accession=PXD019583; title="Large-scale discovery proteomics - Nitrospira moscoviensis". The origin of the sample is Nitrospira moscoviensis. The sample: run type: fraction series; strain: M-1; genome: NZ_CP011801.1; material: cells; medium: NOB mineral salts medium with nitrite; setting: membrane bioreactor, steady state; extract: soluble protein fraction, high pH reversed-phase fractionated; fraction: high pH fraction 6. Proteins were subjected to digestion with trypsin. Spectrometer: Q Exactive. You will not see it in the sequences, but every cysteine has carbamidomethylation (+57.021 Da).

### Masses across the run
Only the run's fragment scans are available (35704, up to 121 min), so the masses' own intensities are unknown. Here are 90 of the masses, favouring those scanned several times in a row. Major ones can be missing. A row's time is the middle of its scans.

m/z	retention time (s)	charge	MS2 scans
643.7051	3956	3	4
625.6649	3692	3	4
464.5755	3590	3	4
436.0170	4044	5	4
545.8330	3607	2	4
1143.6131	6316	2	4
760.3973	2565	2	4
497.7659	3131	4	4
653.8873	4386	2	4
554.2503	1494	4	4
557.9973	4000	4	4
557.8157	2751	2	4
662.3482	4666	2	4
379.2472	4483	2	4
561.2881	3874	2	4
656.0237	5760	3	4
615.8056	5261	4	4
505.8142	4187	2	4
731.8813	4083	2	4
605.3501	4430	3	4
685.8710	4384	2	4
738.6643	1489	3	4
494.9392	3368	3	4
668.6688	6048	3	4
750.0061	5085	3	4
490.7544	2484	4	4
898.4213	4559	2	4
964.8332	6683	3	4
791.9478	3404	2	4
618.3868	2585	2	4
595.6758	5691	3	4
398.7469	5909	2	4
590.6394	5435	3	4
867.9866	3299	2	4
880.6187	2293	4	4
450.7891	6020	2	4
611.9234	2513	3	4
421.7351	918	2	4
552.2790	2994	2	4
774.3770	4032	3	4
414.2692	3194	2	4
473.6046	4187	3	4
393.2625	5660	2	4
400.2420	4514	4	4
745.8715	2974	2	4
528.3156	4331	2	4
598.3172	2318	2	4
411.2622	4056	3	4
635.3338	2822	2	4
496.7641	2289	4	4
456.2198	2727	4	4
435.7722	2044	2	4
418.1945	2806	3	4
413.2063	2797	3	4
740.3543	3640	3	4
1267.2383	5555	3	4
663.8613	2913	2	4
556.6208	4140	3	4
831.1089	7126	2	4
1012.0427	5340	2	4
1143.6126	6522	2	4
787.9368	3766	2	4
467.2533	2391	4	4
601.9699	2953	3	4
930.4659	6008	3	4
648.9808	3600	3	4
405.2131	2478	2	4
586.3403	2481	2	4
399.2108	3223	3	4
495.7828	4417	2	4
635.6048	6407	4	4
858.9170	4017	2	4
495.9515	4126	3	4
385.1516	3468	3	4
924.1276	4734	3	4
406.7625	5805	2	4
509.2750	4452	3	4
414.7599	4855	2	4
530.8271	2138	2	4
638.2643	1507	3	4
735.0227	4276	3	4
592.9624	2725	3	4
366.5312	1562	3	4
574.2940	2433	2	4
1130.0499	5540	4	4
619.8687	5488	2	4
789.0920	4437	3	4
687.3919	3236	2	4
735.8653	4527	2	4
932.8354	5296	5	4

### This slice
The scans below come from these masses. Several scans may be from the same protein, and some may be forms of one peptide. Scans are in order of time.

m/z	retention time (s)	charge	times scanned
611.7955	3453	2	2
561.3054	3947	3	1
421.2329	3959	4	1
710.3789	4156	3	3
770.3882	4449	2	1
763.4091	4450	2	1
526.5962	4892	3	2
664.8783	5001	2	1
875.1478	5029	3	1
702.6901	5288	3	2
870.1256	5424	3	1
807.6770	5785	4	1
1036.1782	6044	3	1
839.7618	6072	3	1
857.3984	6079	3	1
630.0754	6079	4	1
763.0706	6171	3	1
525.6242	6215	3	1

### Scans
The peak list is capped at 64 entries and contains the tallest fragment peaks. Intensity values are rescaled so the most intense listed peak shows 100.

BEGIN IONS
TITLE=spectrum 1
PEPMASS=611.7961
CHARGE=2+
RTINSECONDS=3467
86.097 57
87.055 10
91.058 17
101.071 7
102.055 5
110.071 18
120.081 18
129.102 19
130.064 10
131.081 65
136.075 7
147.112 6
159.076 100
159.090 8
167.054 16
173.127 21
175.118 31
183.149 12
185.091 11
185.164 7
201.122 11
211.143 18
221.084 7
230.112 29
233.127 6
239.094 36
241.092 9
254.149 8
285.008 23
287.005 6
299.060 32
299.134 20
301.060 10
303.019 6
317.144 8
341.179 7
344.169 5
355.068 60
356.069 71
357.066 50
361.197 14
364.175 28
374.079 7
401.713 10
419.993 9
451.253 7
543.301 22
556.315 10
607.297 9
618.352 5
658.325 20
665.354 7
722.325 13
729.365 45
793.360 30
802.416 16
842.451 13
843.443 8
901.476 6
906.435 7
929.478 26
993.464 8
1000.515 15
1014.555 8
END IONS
Best candidate: SAASLADM(+15.99)VWR [confident, 99%]
Protein: Uncharacterized protein (NITMOv2_2413, A0A0K2GD02)
Assignments:
* 86.097 = L/I immonium
* 131.081 = a2
* 159.076 = b2
* 159.090 = W immonium
* 175.118 = y1
* 230.112 = b3
* 299.134 = b4-H2O
* 317.144 = b4
* 344.169 = y2-NH3
* 361.197 = y2
* 543.301 = y4-CH4SO
* 607.297 = y4
* 658.325 = y5-CH4SO
* 722.325 = y5
* 729.365 = y6-CH4SO
* 793.360 = y6
* 842.451 = y7-CH4SO
* 929.478 = y8-CH4SO
* 1000.515 = y9-CH4SO

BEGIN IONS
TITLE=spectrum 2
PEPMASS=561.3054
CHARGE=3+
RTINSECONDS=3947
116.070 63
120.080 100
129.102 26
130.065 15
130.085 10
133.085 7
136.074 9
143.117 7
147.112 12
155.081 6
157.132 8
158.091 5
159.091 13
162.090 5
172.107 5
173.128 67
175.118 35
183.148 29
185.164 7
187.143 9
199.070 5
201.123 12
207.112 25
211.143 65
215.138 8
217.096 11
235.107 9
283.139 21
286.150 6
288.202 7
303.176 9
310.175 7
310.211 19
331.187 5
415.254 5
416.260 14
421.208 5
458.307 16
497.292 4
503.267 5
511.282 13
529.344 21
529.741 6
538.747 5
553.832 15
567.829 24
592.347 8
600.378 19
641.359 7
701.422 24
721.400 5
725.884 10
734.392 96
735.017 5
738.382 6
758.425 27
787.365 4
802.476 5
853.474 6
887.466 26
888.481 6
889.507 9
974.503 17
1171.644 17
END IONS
Best candidate: RRKPEAPWLFADVP [probable, 90%]
Protein: 3-isopropylmalate dehydratase small subunit (leuD, A0A0K2GJQ3)
Assignments:
* 116.070 = y1
* 120.080 = F immonium
* 159.091 = W immonium
* 215.138 = y2
* 511.282 = b8++
* 567.829 = b9++
* 641.359 = b10++
* 721.400 = b6-NH3
* 725.884 = b12-NH3++
* 734.392 = b12++
Another precursor seems to contribute: TVPLVPGQSTTALLQR, charge 3, m/z 560.99; its peaks: y1 175.118, b2 201.123, y2 303.176, y3 416.260, y4 529.344, y5 600.378, y6 701.422, y7 802.476, y8 889.507

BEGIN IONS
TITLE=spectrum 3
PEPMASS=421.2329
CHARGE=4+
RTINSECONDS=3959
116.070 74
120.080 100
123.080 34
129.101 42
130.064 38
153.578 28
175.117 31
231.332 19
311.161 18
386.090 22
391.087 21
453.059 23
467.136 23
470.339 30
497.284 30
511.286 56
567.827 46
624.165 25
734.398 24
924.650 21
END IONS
Same neutral mass as scan 2, in a different charge state and at about the same time. The peaks in common include scan 2's b8++, b9++, b12++ and y1.
Best candidate: RRKPEAPWLFADVP [probable, 90%]
Protein: 3-isopropylmalate dehydratase small subunit (leuD, A0A0K2GJQ3)
Assignments:
* 116.070 = y1
* 120.080 = F immonium
* 311.161 = y11++++
* 511.286 = b8++
* 567.827 = b9++
* 734.398 = b12++

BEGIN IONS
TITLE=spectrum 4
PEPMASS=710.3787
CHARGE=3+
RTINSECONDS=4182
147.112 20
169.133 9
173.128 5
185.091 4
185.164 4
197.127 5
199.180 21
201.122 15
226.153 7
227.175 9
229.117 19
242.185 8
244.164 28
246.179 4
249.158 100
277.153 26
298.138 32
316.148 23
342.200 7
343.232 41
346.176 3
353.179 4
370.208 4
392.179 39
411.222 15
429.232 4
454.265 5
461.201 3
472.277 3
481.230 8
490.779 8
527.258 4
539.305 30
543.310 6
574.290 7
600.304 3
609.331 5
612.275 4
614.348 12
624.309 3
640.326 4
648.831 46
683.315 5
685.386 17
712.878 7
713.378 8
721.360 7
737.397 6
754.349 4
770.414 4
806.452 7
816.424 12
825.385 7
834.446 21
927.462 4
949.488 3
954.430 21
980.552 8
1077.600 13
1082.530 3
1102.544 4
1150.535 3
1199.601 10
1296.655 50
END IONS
Best candidate: YLDLSIKPPSAQMAAAEPVK [confident, 99%]
Protein: Lipoprotein (NITMOv2_0584, A0A0K2G7W4)
Assignments:
* 147.112 = y1
* 169.133 = int PV-CO
* 173.128 = int LS-CO
* 185.091 = int PS
* 197.127 = int PV
* 201.122 = int LS
* 226.153 = int KP
* 229.117 = int LD
* 242.185 = int IK
* 246.179 = y2
* 249.158 = a2
* 277.153 = b2
* 298.138 = int AEP
* 316.148 = int DLS
* 343.232 = y3
* 353.179 = int PPSA
* 392.179 = b3
* 429.232 = int LDLS
* 454.265 = y4-H2O
* 472.277 = y4
* 543.310 = y5
* 600.304 = y12++
* 612.275 = int PPSAQM
* 614.348 = y6
* 648.831 = y13++
* 685.386 = y7
* 712.878 = y14++
* 713.378 = y14++ M+1
* 816.424 = y8
* 927.462 = y9-NH3
* 1102.544 = y11
* 1199.601 = y12
* 1296.655 = y13
Another precursor seems to contribute: LLDPPLHEFLPK, charge 2, m/z 709.90; its peaks: b2 227.175, y2 244.164, b3 342.200, y6 770.414, y8 980.552, y9 1077.600

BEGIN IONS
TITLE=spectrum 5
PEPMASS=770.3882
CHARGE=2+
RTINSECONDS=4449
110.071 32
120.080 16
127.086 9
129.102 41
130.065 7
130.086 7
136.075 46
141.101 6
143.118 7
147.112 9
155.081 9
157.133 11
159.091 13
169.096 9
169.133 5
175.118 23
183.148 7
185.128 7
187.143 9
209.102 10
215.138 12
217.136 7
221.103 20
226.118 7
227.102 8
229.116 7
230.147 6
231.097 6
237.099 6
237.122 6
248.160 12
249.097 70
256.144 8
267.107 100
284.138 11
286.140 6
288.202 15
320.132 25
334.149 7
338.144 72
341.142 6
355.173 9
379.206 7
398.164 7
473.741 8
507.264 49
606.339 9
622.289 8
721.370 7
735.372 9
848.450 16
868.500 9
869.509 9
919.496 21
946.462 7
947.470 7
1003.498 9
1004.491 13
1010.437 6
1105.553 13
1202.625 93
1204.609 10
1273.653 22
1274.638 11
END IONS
Best candidate: EHAPWALLDQGFR [confident, 99%]
Protein: 3-isopropylmalate dehydratase small subunit (leuD, A0A0K2GJQ3)
Assignments:
* 110.071 = H immonium
* 120.080 = F immonium
* 141.101 = int AP-CO
* 157.133 = int AL-CO
* 159.091 = W immonium
* 169.096 = int AP
* 175.118 = y1
* 185.128 = int AL
* 209.102 = int HA
* 229.116 = int LD
* 249.097 = b2-H2O
* 256.144 = int PW-CO
* 267.107 = b2
* 284.138 = int PW
* 320.132 = b3-H2O
* 338.144 = b3
* 355.173 = int APW
* 379.206 = y3
* 507.264 = y4
* 622.289 = y5
* 735.372 = y6
* 848.450 = y7
* 919.496 = y8
* 1202.625 = y10
* 1273.653 = y11

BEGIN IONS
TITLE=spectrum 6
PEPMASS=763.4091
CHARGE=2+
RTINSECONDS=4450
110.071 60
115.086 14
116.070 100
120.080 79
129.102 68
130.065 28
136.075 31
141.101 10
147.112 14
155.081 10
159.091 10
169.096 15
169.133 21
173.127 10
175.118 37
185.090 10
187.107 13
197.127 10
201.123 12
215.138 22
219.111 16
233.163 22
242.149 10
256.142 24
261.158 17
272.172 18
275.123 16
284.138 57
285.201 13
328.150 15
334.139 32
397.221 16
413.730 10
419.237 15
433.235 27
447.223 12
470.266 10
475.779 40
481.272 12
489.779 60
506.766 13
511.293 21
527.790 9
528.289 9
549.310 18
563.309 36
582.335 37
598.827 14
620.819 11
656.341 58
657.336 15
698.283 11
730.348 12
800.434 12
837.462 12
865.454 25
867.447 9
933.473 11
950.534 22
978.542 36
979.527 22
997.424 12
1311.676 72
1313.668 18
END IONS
Against scan 2, this peptide measures about 156.09 Da lighter. The peaks in common include scan 2's y1 and y2. Moved by the same mass, divided by the ion's charge: scan 2's b8++ to 433.235 (b7++ here), b9++ to 489.779 (b8++ here), b10++ to 563.309 (b9++ here), b12++ to 656.341 (b11++ here).
Best candidate: RKPEAPWLFADVP [confident, 99%]
Protein: 3-isopropylmalate dehydratase small subunit (leuD, A0A0K2GJQ3)
Assignments:
* 116.070 = y1
* 120.080 = F immonium
* 141.101 = int AP-CO
* 159.091 = W immonium
* 169.096 = int AP
* 197.127 = y2-H2O
* 215.138 = y2
* 219.111 = int FA
* 233.163 = int LF-CO
* 256.142 = int PW-CO
* 261.158 = int LF
* 284.138 = int PW
* 285.201 = b2
* 334.139 = int FAD
* 397.221 = int PWL
* 433.235 = b7++
* 447.223 = int LFAD
* 481.272 = b8-NH3++
* 489.779 = b8++
* 511.293 = b4
* 563.309 = b9++
* 582.335 = b5
* 598.827 = b10++
* 656.341 = b11++
* 730.348 = int PWLFAD
* 837.462 = a7
* 865.454 = b7
* 978.542 = b8
* 1311.676 = b11

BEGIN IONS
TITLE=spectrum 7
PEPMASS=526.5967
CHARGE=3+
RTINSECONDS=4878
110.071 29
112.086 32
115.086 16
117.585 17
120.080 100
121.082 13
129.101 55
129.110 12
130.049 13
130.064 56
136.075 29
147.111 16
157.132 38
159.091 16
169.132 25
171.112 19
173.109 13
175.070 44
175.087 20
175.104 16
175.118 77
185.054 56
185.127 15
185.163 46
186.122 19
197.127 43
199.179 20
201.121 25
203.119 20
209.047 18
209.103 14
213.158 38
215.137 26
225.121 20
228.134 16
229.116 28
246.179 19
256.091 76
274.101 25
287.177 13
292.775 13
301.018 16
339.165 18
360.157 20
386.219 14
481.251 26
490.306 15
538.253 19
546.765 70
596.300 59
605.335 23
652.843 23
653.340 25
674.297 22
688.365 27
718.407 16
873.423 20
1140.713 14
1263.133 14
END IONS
Best candidate: DSALVMAAMDELRR [confident, 99%]
Protein: Endonuclease MutS2 (mutS, A0A0K2GA17)
Assignments:
* 112.086 = R-NH3 immonium
* 175.070 = a2
* 175.118 = y1
* 185.054 = b2-H2O
* 256.091 = b3-H2O
* 274.101 = b3
* 287.177 = y4++
* 481.251 = y8++
* 538.253 = y9-NH3++
* 546.765 = y9++
* 596.300 = y10++
* 652.843 = y11++
* 653.340 = y11++ M+1
* 688.365 = y5
* 873.423 = y7-NH3

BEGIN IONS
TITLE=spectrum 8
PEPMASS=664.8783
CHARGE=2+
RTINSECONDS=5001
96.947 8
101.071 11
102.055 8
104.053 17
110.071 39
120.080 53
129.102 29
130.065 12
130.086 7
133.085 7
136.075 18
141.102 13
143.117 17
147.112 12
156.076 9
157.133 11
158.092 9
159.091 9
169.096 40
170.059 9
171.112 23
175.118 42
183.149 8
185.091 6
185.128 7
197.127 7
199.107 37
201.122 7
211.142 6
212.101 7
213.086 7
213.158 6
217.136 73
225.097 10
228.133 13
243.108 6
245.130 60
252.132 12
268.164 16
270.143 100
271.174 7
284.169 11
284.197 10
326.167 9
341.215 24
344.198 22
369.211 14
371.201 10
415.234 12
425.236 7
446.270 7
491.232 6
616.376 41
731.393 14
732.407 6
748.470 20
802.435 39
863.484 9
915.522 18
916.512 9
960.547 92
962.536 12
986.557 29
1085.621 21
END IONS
Best candidate: TPAVPDLVFTLR [confident, 99%]
Protein: Putative Polysaccharide pyruvyl transferase (NITMOv2_3405, A0A0K2GGQ2)
Assignments:
* 120.080 = F immonium
* 158.092 = y1-NH3
* 171.112 = a2
* 175.118 = y1
* 199.107 = b2
* 252.132 = b3-H2O
* 268.164 = int PAV
* 270.143 = b3
* 271.174 = y2-NH3
* 326.167 = int PDL
* 341.215 = a4
* 369.211 = b4
* 425.236 = int VPDL
* 748.470 = y6
* 863.484 = y7
* 960.547 = y8

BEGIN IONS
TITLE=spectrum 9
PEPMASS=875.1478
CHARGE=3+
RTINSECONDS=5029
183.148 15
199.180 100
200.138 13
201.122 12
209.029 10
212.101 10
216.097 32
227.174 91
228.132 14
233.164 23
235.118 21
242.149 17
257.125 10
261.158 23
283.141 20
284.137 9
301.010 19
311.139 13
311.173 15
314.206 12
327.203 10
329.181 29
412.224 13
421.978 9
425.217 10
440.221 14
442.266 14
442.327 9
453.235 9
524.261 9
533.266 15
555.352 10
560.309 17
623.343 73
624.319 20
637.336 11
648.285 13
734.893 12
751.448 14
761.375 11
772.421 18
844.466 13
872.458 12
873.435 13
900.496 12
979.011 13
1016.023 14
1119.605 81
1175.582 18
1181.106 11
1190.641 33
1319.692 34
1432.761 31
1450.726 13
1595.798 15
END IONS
Best candidate: ILISQLGGVFYIEAPEAAKPHIEK [probable, 90%]
Protein: Uncharacterized protein (NITMOv2_2404, A0A0K2GD74)
Assignments:
* 199.180 = a2
* 200.138 = int AK
* 201.122 = int IS
* 216.097 = int SQ
* 227.174 = b2
* 228.132 = int LGG
* 235.118 = int PH
* 242.149 = int QL
* 283.141 = int FY-CO
* 311.139 = int FY
* 314.206 = int LIS
* 327.203 = int LGGV
* 329.181 = int ISQ
* 442.266 = int LISQ
* 555.352 = b5
* 560.309 = y10++
* 623.343 = y5
* 751.448 = y6
* 1119.605 = y10
* 1190.641 = y11
* 1319.692 = y12
* 1432.761 = y13

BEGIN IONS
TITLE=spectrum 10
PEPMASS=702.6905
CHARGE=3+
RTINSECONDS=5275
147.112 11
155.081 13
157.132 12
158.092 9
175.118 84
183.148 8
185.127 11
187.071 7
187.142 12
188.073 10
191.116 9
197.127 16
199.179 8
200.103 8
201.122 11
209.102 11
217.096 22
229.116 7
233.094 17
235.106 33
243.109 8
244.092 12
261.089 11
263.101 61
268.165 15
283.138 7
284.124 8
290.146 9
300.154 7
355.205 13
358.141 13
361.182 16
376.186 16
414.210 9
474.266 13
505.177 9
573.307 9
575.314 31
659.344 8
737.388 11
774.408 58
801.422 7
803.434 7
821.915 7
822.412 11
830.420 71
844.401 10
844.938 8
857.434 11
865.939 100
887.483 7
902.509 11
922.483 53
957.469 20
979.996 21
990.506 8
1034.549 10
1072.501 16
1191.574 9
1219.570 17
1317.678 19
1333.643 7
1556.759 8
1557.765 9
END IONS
Best candidate: FDIAGERPGEFIAQTLADR [confident, 99%]
Protein: Lipoprotein (NITMOv2_0584, A0A0K2G7W4)
Assignments:
* 155.081 = int PG
* 157.132 = int IA-CO
* 158.092 = y1-NH3
* 175.118 = y1
* 185.127 = int IA
* 187.071 = int GE
* 200.103 = int AQ
* 201.122 = int DI-CO
* 229.116 = int DI
* 235.106 = a2
* 263.101 = b2
* 284.124 = int PGE
* 290.146 = y2
* 300.154 = int DIA
* 361.182 = y3
* 376.186 = b3
* 414.210 = int AGER
* 474.266 = y4
* 573.307 = y10-H2O++
* 575.314 = y5
* 659.344 = y12++
* 737.388 = y13++
* 774.408 = y7
* 821.915 = y15-NH3++
* 822.412 = y15-NH3++ M+1
* 830.420 = y15++
* 857.434 = y16-NH3++
* 865.939 = y16++
* 887.483 = y8
* 922.483 = y17++
* 957.469 = b18-H2O++
* 979.996 = y18++
* 1034.549 = y9
* 1072.501 = b10
* 1191.574 = a11
* 1219.570 = b11
* 1317.678 = y12

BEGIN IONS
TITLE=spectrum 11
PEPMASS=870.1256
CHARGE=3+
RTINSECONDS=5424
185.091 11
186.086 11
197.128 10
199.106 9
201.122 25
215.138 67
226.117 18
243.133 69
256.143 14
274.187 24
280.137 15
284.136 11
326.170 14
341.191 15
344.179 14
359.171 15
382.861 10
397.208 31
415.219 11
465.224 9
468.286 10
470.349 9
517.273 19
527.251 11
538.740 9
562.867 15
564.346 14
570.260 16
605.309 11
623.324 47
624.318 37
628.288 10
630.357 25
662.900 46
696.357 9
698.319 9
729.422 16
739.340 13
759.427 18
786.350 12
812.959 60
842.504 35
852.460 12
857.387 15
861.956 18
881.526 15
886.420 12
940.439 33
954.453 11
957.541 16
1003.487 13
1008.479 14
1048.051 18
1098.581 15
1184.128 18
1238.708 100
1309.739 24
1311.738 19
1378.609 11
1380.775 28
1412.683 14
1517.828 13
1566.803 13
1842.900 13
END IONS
Best candidate: IETAVTQYGQHAAPAIDLVLNEVR [confident, 99%]
Protein: Uncharacterized protein (NITMOv2_2448, A0A0K2GD26)
Assignments:
* 186.086 = int GQ
* 201.122 = int VT
* 215.138 = a2
* 243.133 = b2
* 274.187 = y2
* 326.170 = b3-H2O
* 344.179 = b3
* 397.208 = b4-H2O
* 415.219 = b4
* 517.273 = y4
* 630.357 = y5
* 729.422 = y6
* 759.427 = y14++
* 842.504 = y7
* 957.541 = y8
* 1048.051 = y19++
* 1238.708 = y11
* 1309.739 = y12
* 1380.775 = y13
* 1517.828 = y14

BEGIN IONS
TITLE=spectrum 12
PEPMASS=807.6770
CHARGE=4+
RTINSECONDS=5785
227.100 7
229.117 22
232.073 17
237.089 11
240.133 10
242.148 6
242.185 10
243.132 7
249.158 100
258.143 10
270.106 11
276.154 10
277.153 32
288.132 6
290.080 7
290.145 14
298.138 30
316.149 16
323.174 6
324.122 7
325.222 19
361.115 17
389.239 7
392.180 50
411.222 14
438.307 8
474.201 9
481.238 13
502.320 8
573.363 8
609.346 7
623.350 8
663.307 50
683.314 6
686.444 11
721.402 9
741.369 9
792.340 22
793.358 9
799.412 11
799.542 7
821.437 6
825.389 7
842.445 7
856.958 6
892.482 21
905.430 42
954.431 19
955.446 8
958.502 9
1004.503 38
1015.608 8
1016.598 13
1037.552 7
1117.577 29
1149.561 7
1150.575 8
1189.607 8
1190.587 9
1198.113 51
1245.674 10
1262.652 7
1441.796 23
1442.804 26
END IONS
Relative to scan 4, the neutral mass is about 1098.56 Da heavier. Shared peaks include that scan's b2 and b3. Moved by the same mass, divided by the ion's charge: that scan's y1 to 1245.674 (y10 here), y3 to 1441.796 (y12 here), y13++ to 1198.113 (y22++ here).
Best candidate: YLDLSIKPPSAQMAAAEPVKIVIEPFEDR [confident, 99%]
Protein: Lipoprotein (NITMOv2_0584, A0A0K2G7W4)
Assignments:
* 227.100 = int EP
* 229.117 = int LD
* 242.185 = int IK
* 243.132 = int IE
* 249.158 = a2
* 277.153 = b2
* 290.145 = y2
* 298.138 = int AEP
* 316.149 = int DLS
* 325.222 = int PVK
* 392.180 = b3
* 438.307 = int PVKI
* 481.238 = int PPSAQ
* 623.350 = y10++
* 663.307 = y5
* 721.402 = y12++
* 792.340 = y6
* 821.437 = y14++
* 856.958 = y15++
* 892.482 = y16++
* 905.430 = y7
* 1004.503 = y8
* 1117.577 = y9
* 1189.607 = y22-NH3++
* 1198.113 = y22++
* 1245.674 = y10
* 1441.796 = y12
* 1442.804 = y12 M+1

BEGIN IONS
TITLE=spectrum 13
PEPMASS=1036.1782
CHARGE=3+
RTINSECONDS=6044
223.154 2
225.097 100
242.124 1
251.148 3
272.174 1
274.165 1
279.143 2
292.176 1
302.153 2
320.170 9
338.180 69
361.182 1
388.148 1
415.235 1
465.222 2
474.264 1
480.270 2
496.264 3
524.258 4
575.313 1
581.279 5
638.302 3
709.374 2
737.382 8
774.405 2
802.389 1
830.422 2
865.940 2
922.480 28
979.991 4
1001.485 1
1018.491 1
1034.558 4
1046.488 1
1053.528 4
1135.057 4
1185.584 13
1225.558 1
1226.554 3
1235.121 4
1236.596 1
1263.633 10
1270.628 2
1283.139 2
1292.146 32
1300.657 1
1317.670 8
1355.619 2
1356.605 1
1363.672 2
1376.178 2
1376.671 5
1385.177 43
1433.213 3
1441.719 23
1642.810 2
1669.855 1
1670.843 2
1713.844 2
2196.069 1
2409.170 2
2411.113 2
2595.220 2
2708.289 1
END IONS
Against scan 10, the neutral mass is about 1000.46 Da heavier. Shared peaks include scan 10's y5, y7, y9, y12, y15++, y16++, y17++ and y18++.
Best candidate: SHLWGGVTYFDIAGERPGEFIAQTLADR [confident, 99%]
Protein: Lipoprotein (NITMOv2_0584, A0A0K2G7W4)
Assignments:
* 223.154 = int HL-CO
* 225.097 = b2
* 251.148 = int HL
* 320.170 = b3-H2O
* 338.180 = b3
* 361.182 = y3
* 474.264 = y4
* 496.264 = a4
* 524.258 = b4
* 575.313 = y5
* 581.279 = b5
* 638.302 = b6
* 774.405 = y7
* 830.422 = y15++
* 865.940 = y16++
* 922.480 = y17++
* 979.991 = y18++
* 1001.485 = b9
* 1034.558 = y9
* 1053.528 = y19++
* 1135.057 = y20++
* 1185.584 = y21++
* 1235.121 = y22++
* 1263.633 = y23++
* 1283.139 = y24-H2O++
* 1292.146 = y24++
* 1300.657 = y12-NH3
* 1317.670 = y12
* 1376.178 = y25-H2O++
* 1376.671 = y25-H2O++ M+1
* 1385.177 = y25++
* 1433.213 = y26-NH3++
* 1441.719 = y26++
* 1642.810 = y15-NH3
* 1713.844 = y16-NH3

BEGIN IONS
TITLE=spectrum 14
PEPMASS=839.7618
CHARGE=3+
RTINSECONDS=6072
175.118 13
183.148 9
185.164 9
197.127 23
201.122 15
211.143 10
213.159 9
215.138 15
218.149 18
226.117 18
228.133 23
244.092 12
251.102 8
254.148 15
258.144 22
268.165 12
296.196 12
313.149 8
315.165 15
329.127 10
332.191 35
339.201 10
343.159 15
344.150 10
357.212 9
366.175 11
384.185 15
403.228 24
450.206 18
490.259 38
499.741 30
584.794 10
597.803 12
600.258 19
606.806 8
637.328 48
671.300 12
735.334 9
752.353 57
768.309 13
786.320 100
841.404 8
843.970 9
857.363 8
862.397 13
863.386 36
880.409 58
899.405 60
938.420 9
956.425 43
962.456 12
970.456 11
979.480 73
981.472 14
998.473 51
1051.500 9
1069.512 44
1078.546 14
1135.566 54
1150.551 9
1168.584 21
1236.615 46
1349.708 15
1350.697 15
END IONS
Best candidate: VAPAGSATDADIVITGVVQDFSANAK [confident, 98%]
Protein: Lipoprotein (NITMOv2_0584, A0A0K2G7W4)
Assignments:
* 185.164 = int IV-CO
* 197.127 = int IT-H2O
* 201.122 = y2-NH3
* 213.159 = int IV
* 215.138 = int IT
* 218.149 = y2
* 226.117 = int PAG
* 228.133 = int VQ
* 244.092 = int QD
* 258.144 = int TGV
* 268.165 = b3
* 313.149 = int PAGS
* 315.165 = y3-NH3
* 332.191 = y3
* 339.201 = b4
* 343.159 = int VQD
* 357.212 = int TGVV
* 384.185 = int PAGSA
* 403.228 = y4
* 490.259 = y5
* 637.328 = y6
* 735.334 = y7-NH3
* 752.353 = y7
* 841.404 = b10
* 862.397 = y8-H2O
* 863.386 = y8-NH3
* 880.409 = y8
* 938.420 = b11-H2O
* 956.425 = b11
* 962.456 = y9-NH3
* 979.480 = y9
* 1051.500 = b12-H2O
* 1069.512 = b12
* 1078.546 = y10
* 1135.566 = y11
* 1168.584 = b13
* 1236.615 = y12
* 1349.708 = y13

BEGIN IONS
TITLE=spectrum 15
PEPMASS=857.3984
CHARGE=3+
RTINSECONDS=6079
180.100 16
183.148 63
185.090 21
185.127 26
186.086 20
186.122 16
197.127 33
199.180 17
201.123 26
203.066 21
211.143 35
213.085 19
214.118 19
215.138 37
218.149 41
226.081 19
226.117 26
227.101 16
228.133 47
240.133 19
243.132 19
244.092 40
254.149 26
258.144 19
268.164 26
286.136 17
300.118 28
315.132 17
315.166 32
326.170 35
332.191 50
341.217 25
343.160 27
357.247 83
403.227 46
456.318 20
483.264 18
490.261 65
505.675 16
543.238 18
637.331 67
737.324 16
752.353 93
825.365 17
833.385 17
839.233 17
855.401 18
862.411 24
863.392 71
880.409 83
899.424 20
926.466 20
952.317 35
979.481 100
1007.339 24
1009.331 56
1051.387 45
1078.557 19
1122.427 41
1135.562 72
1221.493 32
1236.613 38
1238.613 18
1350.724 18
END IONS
Compared with scan 14, this peptide measures about 52.91 Da heavier. Recurring here: that scan's y5, y6, y7, y8, y9, y10, y11 and y12. Moved by the same mass: that scan's b11 to 1009.331, b12 to 1122.427, b13 to 1221.493.
Best candidate: VAPAGSATDADIVITGVVQDFSANAK with an iron(III) ion in place of three protons (+52.911 Da); the site is not settled [probable, 90%]
Protein: Lipoprotein (NITMOv2_0584, A0A0K2G7W4)
Assignments:
* 186.086 = int AN
* 197.127 = int IT-H2O
* 201.123 = y2-NH3
* 215.138 = int IT
* 218.149 = y2
* 226.117 = int PAG
* 228.133 = int VQ
* 240.133 = int APA
* 244.092 = int QD
* 258.144 = int TGV
* 268.164 = b3
* 315.166 = y3-NH3
* 332.191 = y3
* 343.160 = int VQD
* 403.227 = y4
* 490.261 = y5
* 637.331 = y6
* 752.353 = y7
* 862.411 = y8-H2O
* 863.392 = y8-NH3
* 880.409 = y8
* 979.481 = y9
* 1009.331 = b11
* 1078.557 = y10
* 1122.427 = b12
* 1135.562 = y11
* 1221.493 = b13
* 1236.613 = y12

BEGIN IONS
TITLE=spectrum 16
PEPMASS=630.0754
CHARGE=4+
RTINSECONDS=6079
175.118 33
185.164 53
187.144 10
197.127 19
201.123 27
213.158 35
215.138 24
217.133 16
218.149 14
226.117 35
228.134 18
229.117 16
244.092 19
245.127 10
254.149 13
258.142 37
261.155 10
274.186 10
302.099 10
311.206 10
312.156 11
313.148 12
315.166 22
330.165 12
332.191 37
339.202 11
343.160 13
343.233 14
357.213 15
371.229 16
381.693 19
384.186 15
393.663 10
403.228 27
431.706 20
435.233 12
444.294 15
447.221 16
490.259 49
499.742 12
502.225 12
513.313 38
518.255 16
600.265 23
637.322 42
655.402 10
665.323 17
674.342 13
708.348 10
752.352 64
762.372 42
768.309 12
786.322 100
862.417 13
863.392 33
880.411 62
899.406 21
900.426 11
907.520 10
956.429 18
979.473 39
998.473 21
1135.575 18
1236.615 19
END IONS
Same neutral mass as scan 14, in a different charge state and at about the same time. Recurring here: scan 14's y4, y5, y6, y7, y8, y9, y11 and y12.
Best candidate: VAPAGSATDADIVITGVVQDFSANAK [probable, 90%]
Protein: Lipoprotein (NITMOv2_0584, A0A0K2G7W4)
Assignments:
* 201.123 = y2-NH3
* 218.149 = y2
* 226.117 = int PAG
* 258.142 = int TGV
* 311.206 = a4
* 313.148 = int PAGS
* 315.166 = y3-NH3
* 332.191 = y3
* 339.202 = b4
* 343.160 = int VQD
* 357.213 = int TGVV
* 371.229 = int VITG
* 384.186 = int PAGSA
* 403.228 = y4
* 431.706 = y8-H2O++
* 490.259 = y5
* 637.322 = y6
* 752.352 = y7
* 863.392 = y8-NH3
* 880.411 = y8
* 956.429 = b11
* 979.473 = y9
* 1135.575 = y11
* 1236.615 = y12

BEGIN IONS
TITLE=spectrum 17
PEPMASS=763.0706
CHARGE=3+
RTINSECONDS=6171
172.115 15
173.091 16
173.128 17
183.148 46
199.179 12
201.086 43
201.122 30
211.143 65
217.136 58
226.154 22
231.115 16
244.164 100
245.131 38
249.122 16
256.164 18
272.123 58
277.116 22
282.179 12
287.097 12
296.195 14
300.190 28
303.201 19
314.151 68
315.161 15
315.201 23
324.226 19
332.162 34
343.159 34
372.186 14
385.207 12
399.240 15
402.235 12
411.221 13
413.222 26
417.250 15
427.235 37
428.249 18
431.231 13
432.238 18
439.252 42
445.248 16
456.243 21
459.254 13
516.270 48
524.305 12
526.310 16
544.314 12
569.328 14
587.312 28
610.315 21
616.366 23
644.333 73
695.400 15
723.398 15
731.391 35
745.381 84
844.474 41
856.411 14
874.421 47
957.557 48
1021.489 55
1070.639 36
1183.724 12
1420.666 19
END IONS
Best candidate: not identified
A peptide near this m/z would explain some peaks: AEAALLLIDALEGVK, charge 2, m/z 763.44; its peaks: b2 201.086, b3 272.123, y3 303.201, b4 343.159, b5 456.243, b6 569.328, y6 616.366, y7 731.391, y8 844.474, y9 957.557, y10 1070.639, y11 1183.724

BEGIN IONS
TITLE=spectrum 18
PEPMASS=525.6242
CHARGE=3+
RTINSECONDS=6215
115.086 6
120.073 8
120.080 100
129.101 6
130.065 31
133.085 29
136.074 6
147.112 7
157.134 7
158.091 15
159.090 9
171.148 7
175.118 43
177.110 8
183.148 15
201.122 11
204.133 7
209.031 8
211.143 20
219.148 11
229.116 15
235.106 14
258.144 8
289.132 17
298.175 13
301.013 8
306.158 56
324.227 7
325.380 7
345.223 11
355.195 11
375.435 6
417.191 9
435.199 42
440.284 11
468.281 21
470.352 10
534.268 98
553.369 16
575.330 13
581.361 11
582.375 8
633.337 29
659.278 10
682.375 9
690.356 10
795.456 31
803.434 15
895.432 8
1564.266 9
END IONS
Best candidate: LPISGLVDFVVEMR [confident, 99%]
Protein: Uncharacterized protein (NITMOv2_2404, A0A0K2GD74)
Assignments:
* 120.080 = F immonium
* 158.091 = y1-NH3
* 175.118 = y1
* 183.148 = a2
* 201.122 = int IS
* 211.143 = b2
* 229.116 = int VE
* 258.144 = int ISG
* 289.132 = y2-NH3
* 298.175 = int PIS
* 306.158 = y2
* 324.227 = b3
* 355.195 = int PISG
* 417.191 = y3-H2O
* 435.199 = y3
* 440.284 = a5
* 468.281 = b5
* 534.268 = y4
* 553.369 = a6
* 581.361 = b6
* 633.337 = y5
* 795.456 = b8
* 895.432 = y7

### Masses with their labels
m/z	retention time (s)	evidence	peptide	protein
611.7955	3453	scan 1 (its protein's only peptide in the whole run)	SAASLADM(+15.99)VWR	Uncharacterized protein (A0A0K2GD02) (rests on one peptide)
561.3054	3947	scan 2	RRKPEAPWLFADVP	leuD
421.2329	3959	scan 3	RRKPEAPWLFADVP	leuD
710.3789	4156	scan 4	YLDLSIKPPSAQMAAAEPVK	Lipoprotein (A0A0K2G7W4)
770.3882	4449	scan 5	EHAPWALLDQGFR	leuD
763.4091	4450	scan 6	RKPEAPWLFADVP	leuD
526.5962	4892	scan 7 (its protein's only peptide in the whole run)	DSALVMAAMDELRR	mutS (rests on one peptide)
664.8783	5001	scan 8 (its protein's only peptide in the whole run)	TPAVPDLVFTLR	Putative Polysaccharide pyruvyl transferase (A0A0K2GGQ2) (rests on one peptide)
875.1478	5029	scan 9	ILISQLGGVFYIEAPEAAKPHIEK	Uncharacterized protein (A0A0K2GD74)
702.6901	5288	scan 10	FDIAGERPGEFIAQTLADR	Lipoprotein (A0A0K2G7W4)
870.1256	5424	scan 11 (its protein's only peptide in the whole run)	IETAVTQYGQHAAPAIDLVLNEVR	Uncharacterized protein (A0A0K2GD26) (rests on one peptide)
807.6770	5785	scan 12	YLDLSIKPPSAQMAAAEPVKIVIEPFEDR	Lipoprotein (A0A0K2G7W4)
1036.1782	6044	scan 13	SHLWGGVTYFDIAGERPGEFIAQTLADR	Lipoprotein (A0A0K2G7W4)
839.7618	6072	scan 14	VAPAGSATDADIVITGVVQDFSANAK	Lipoprotein (A0A0K2G7W4)
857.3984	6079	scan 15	VAPAGSATDADIVITGVVQDFSANAK with an iron(III) ion in place of three protons (+52.911 Da); the site is not settled	Lipoprotein (A0A0K2G7W4)
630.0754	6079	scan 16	VAPAGSATDADIVITGVVQDFSANAK	Lipoprotein (A0A0K2G7W4)
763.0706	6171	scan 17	not assigned	-
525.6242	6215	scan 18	LPISGLVDFVVEMR	Uncharacterized protein (A0A0K2GD74)

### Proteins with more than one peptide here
- Scans 2, 3, 5 and 6: 3 peptides of 3-isopropylmalate dehydratase small subunit (leuD, A0A0K2GJQ3). These scans cover residues 84-96 and 192-205 of its 205 residues.
- Scans 4, 10, 12, 13, 14, 15 and 16: 5 peptides of Lipoprotein (NITMOv2_0584, A0A0K2G7W4). These scans cover residues 29-57, 68-95 and 110-135 of its 212 residues.
- Scans 9 and 18: 2 peptides of Uncharacterized protein (NITMOv2_2404, A0A0K2GD74). These scans cover residues 43-80 of its 109 residues.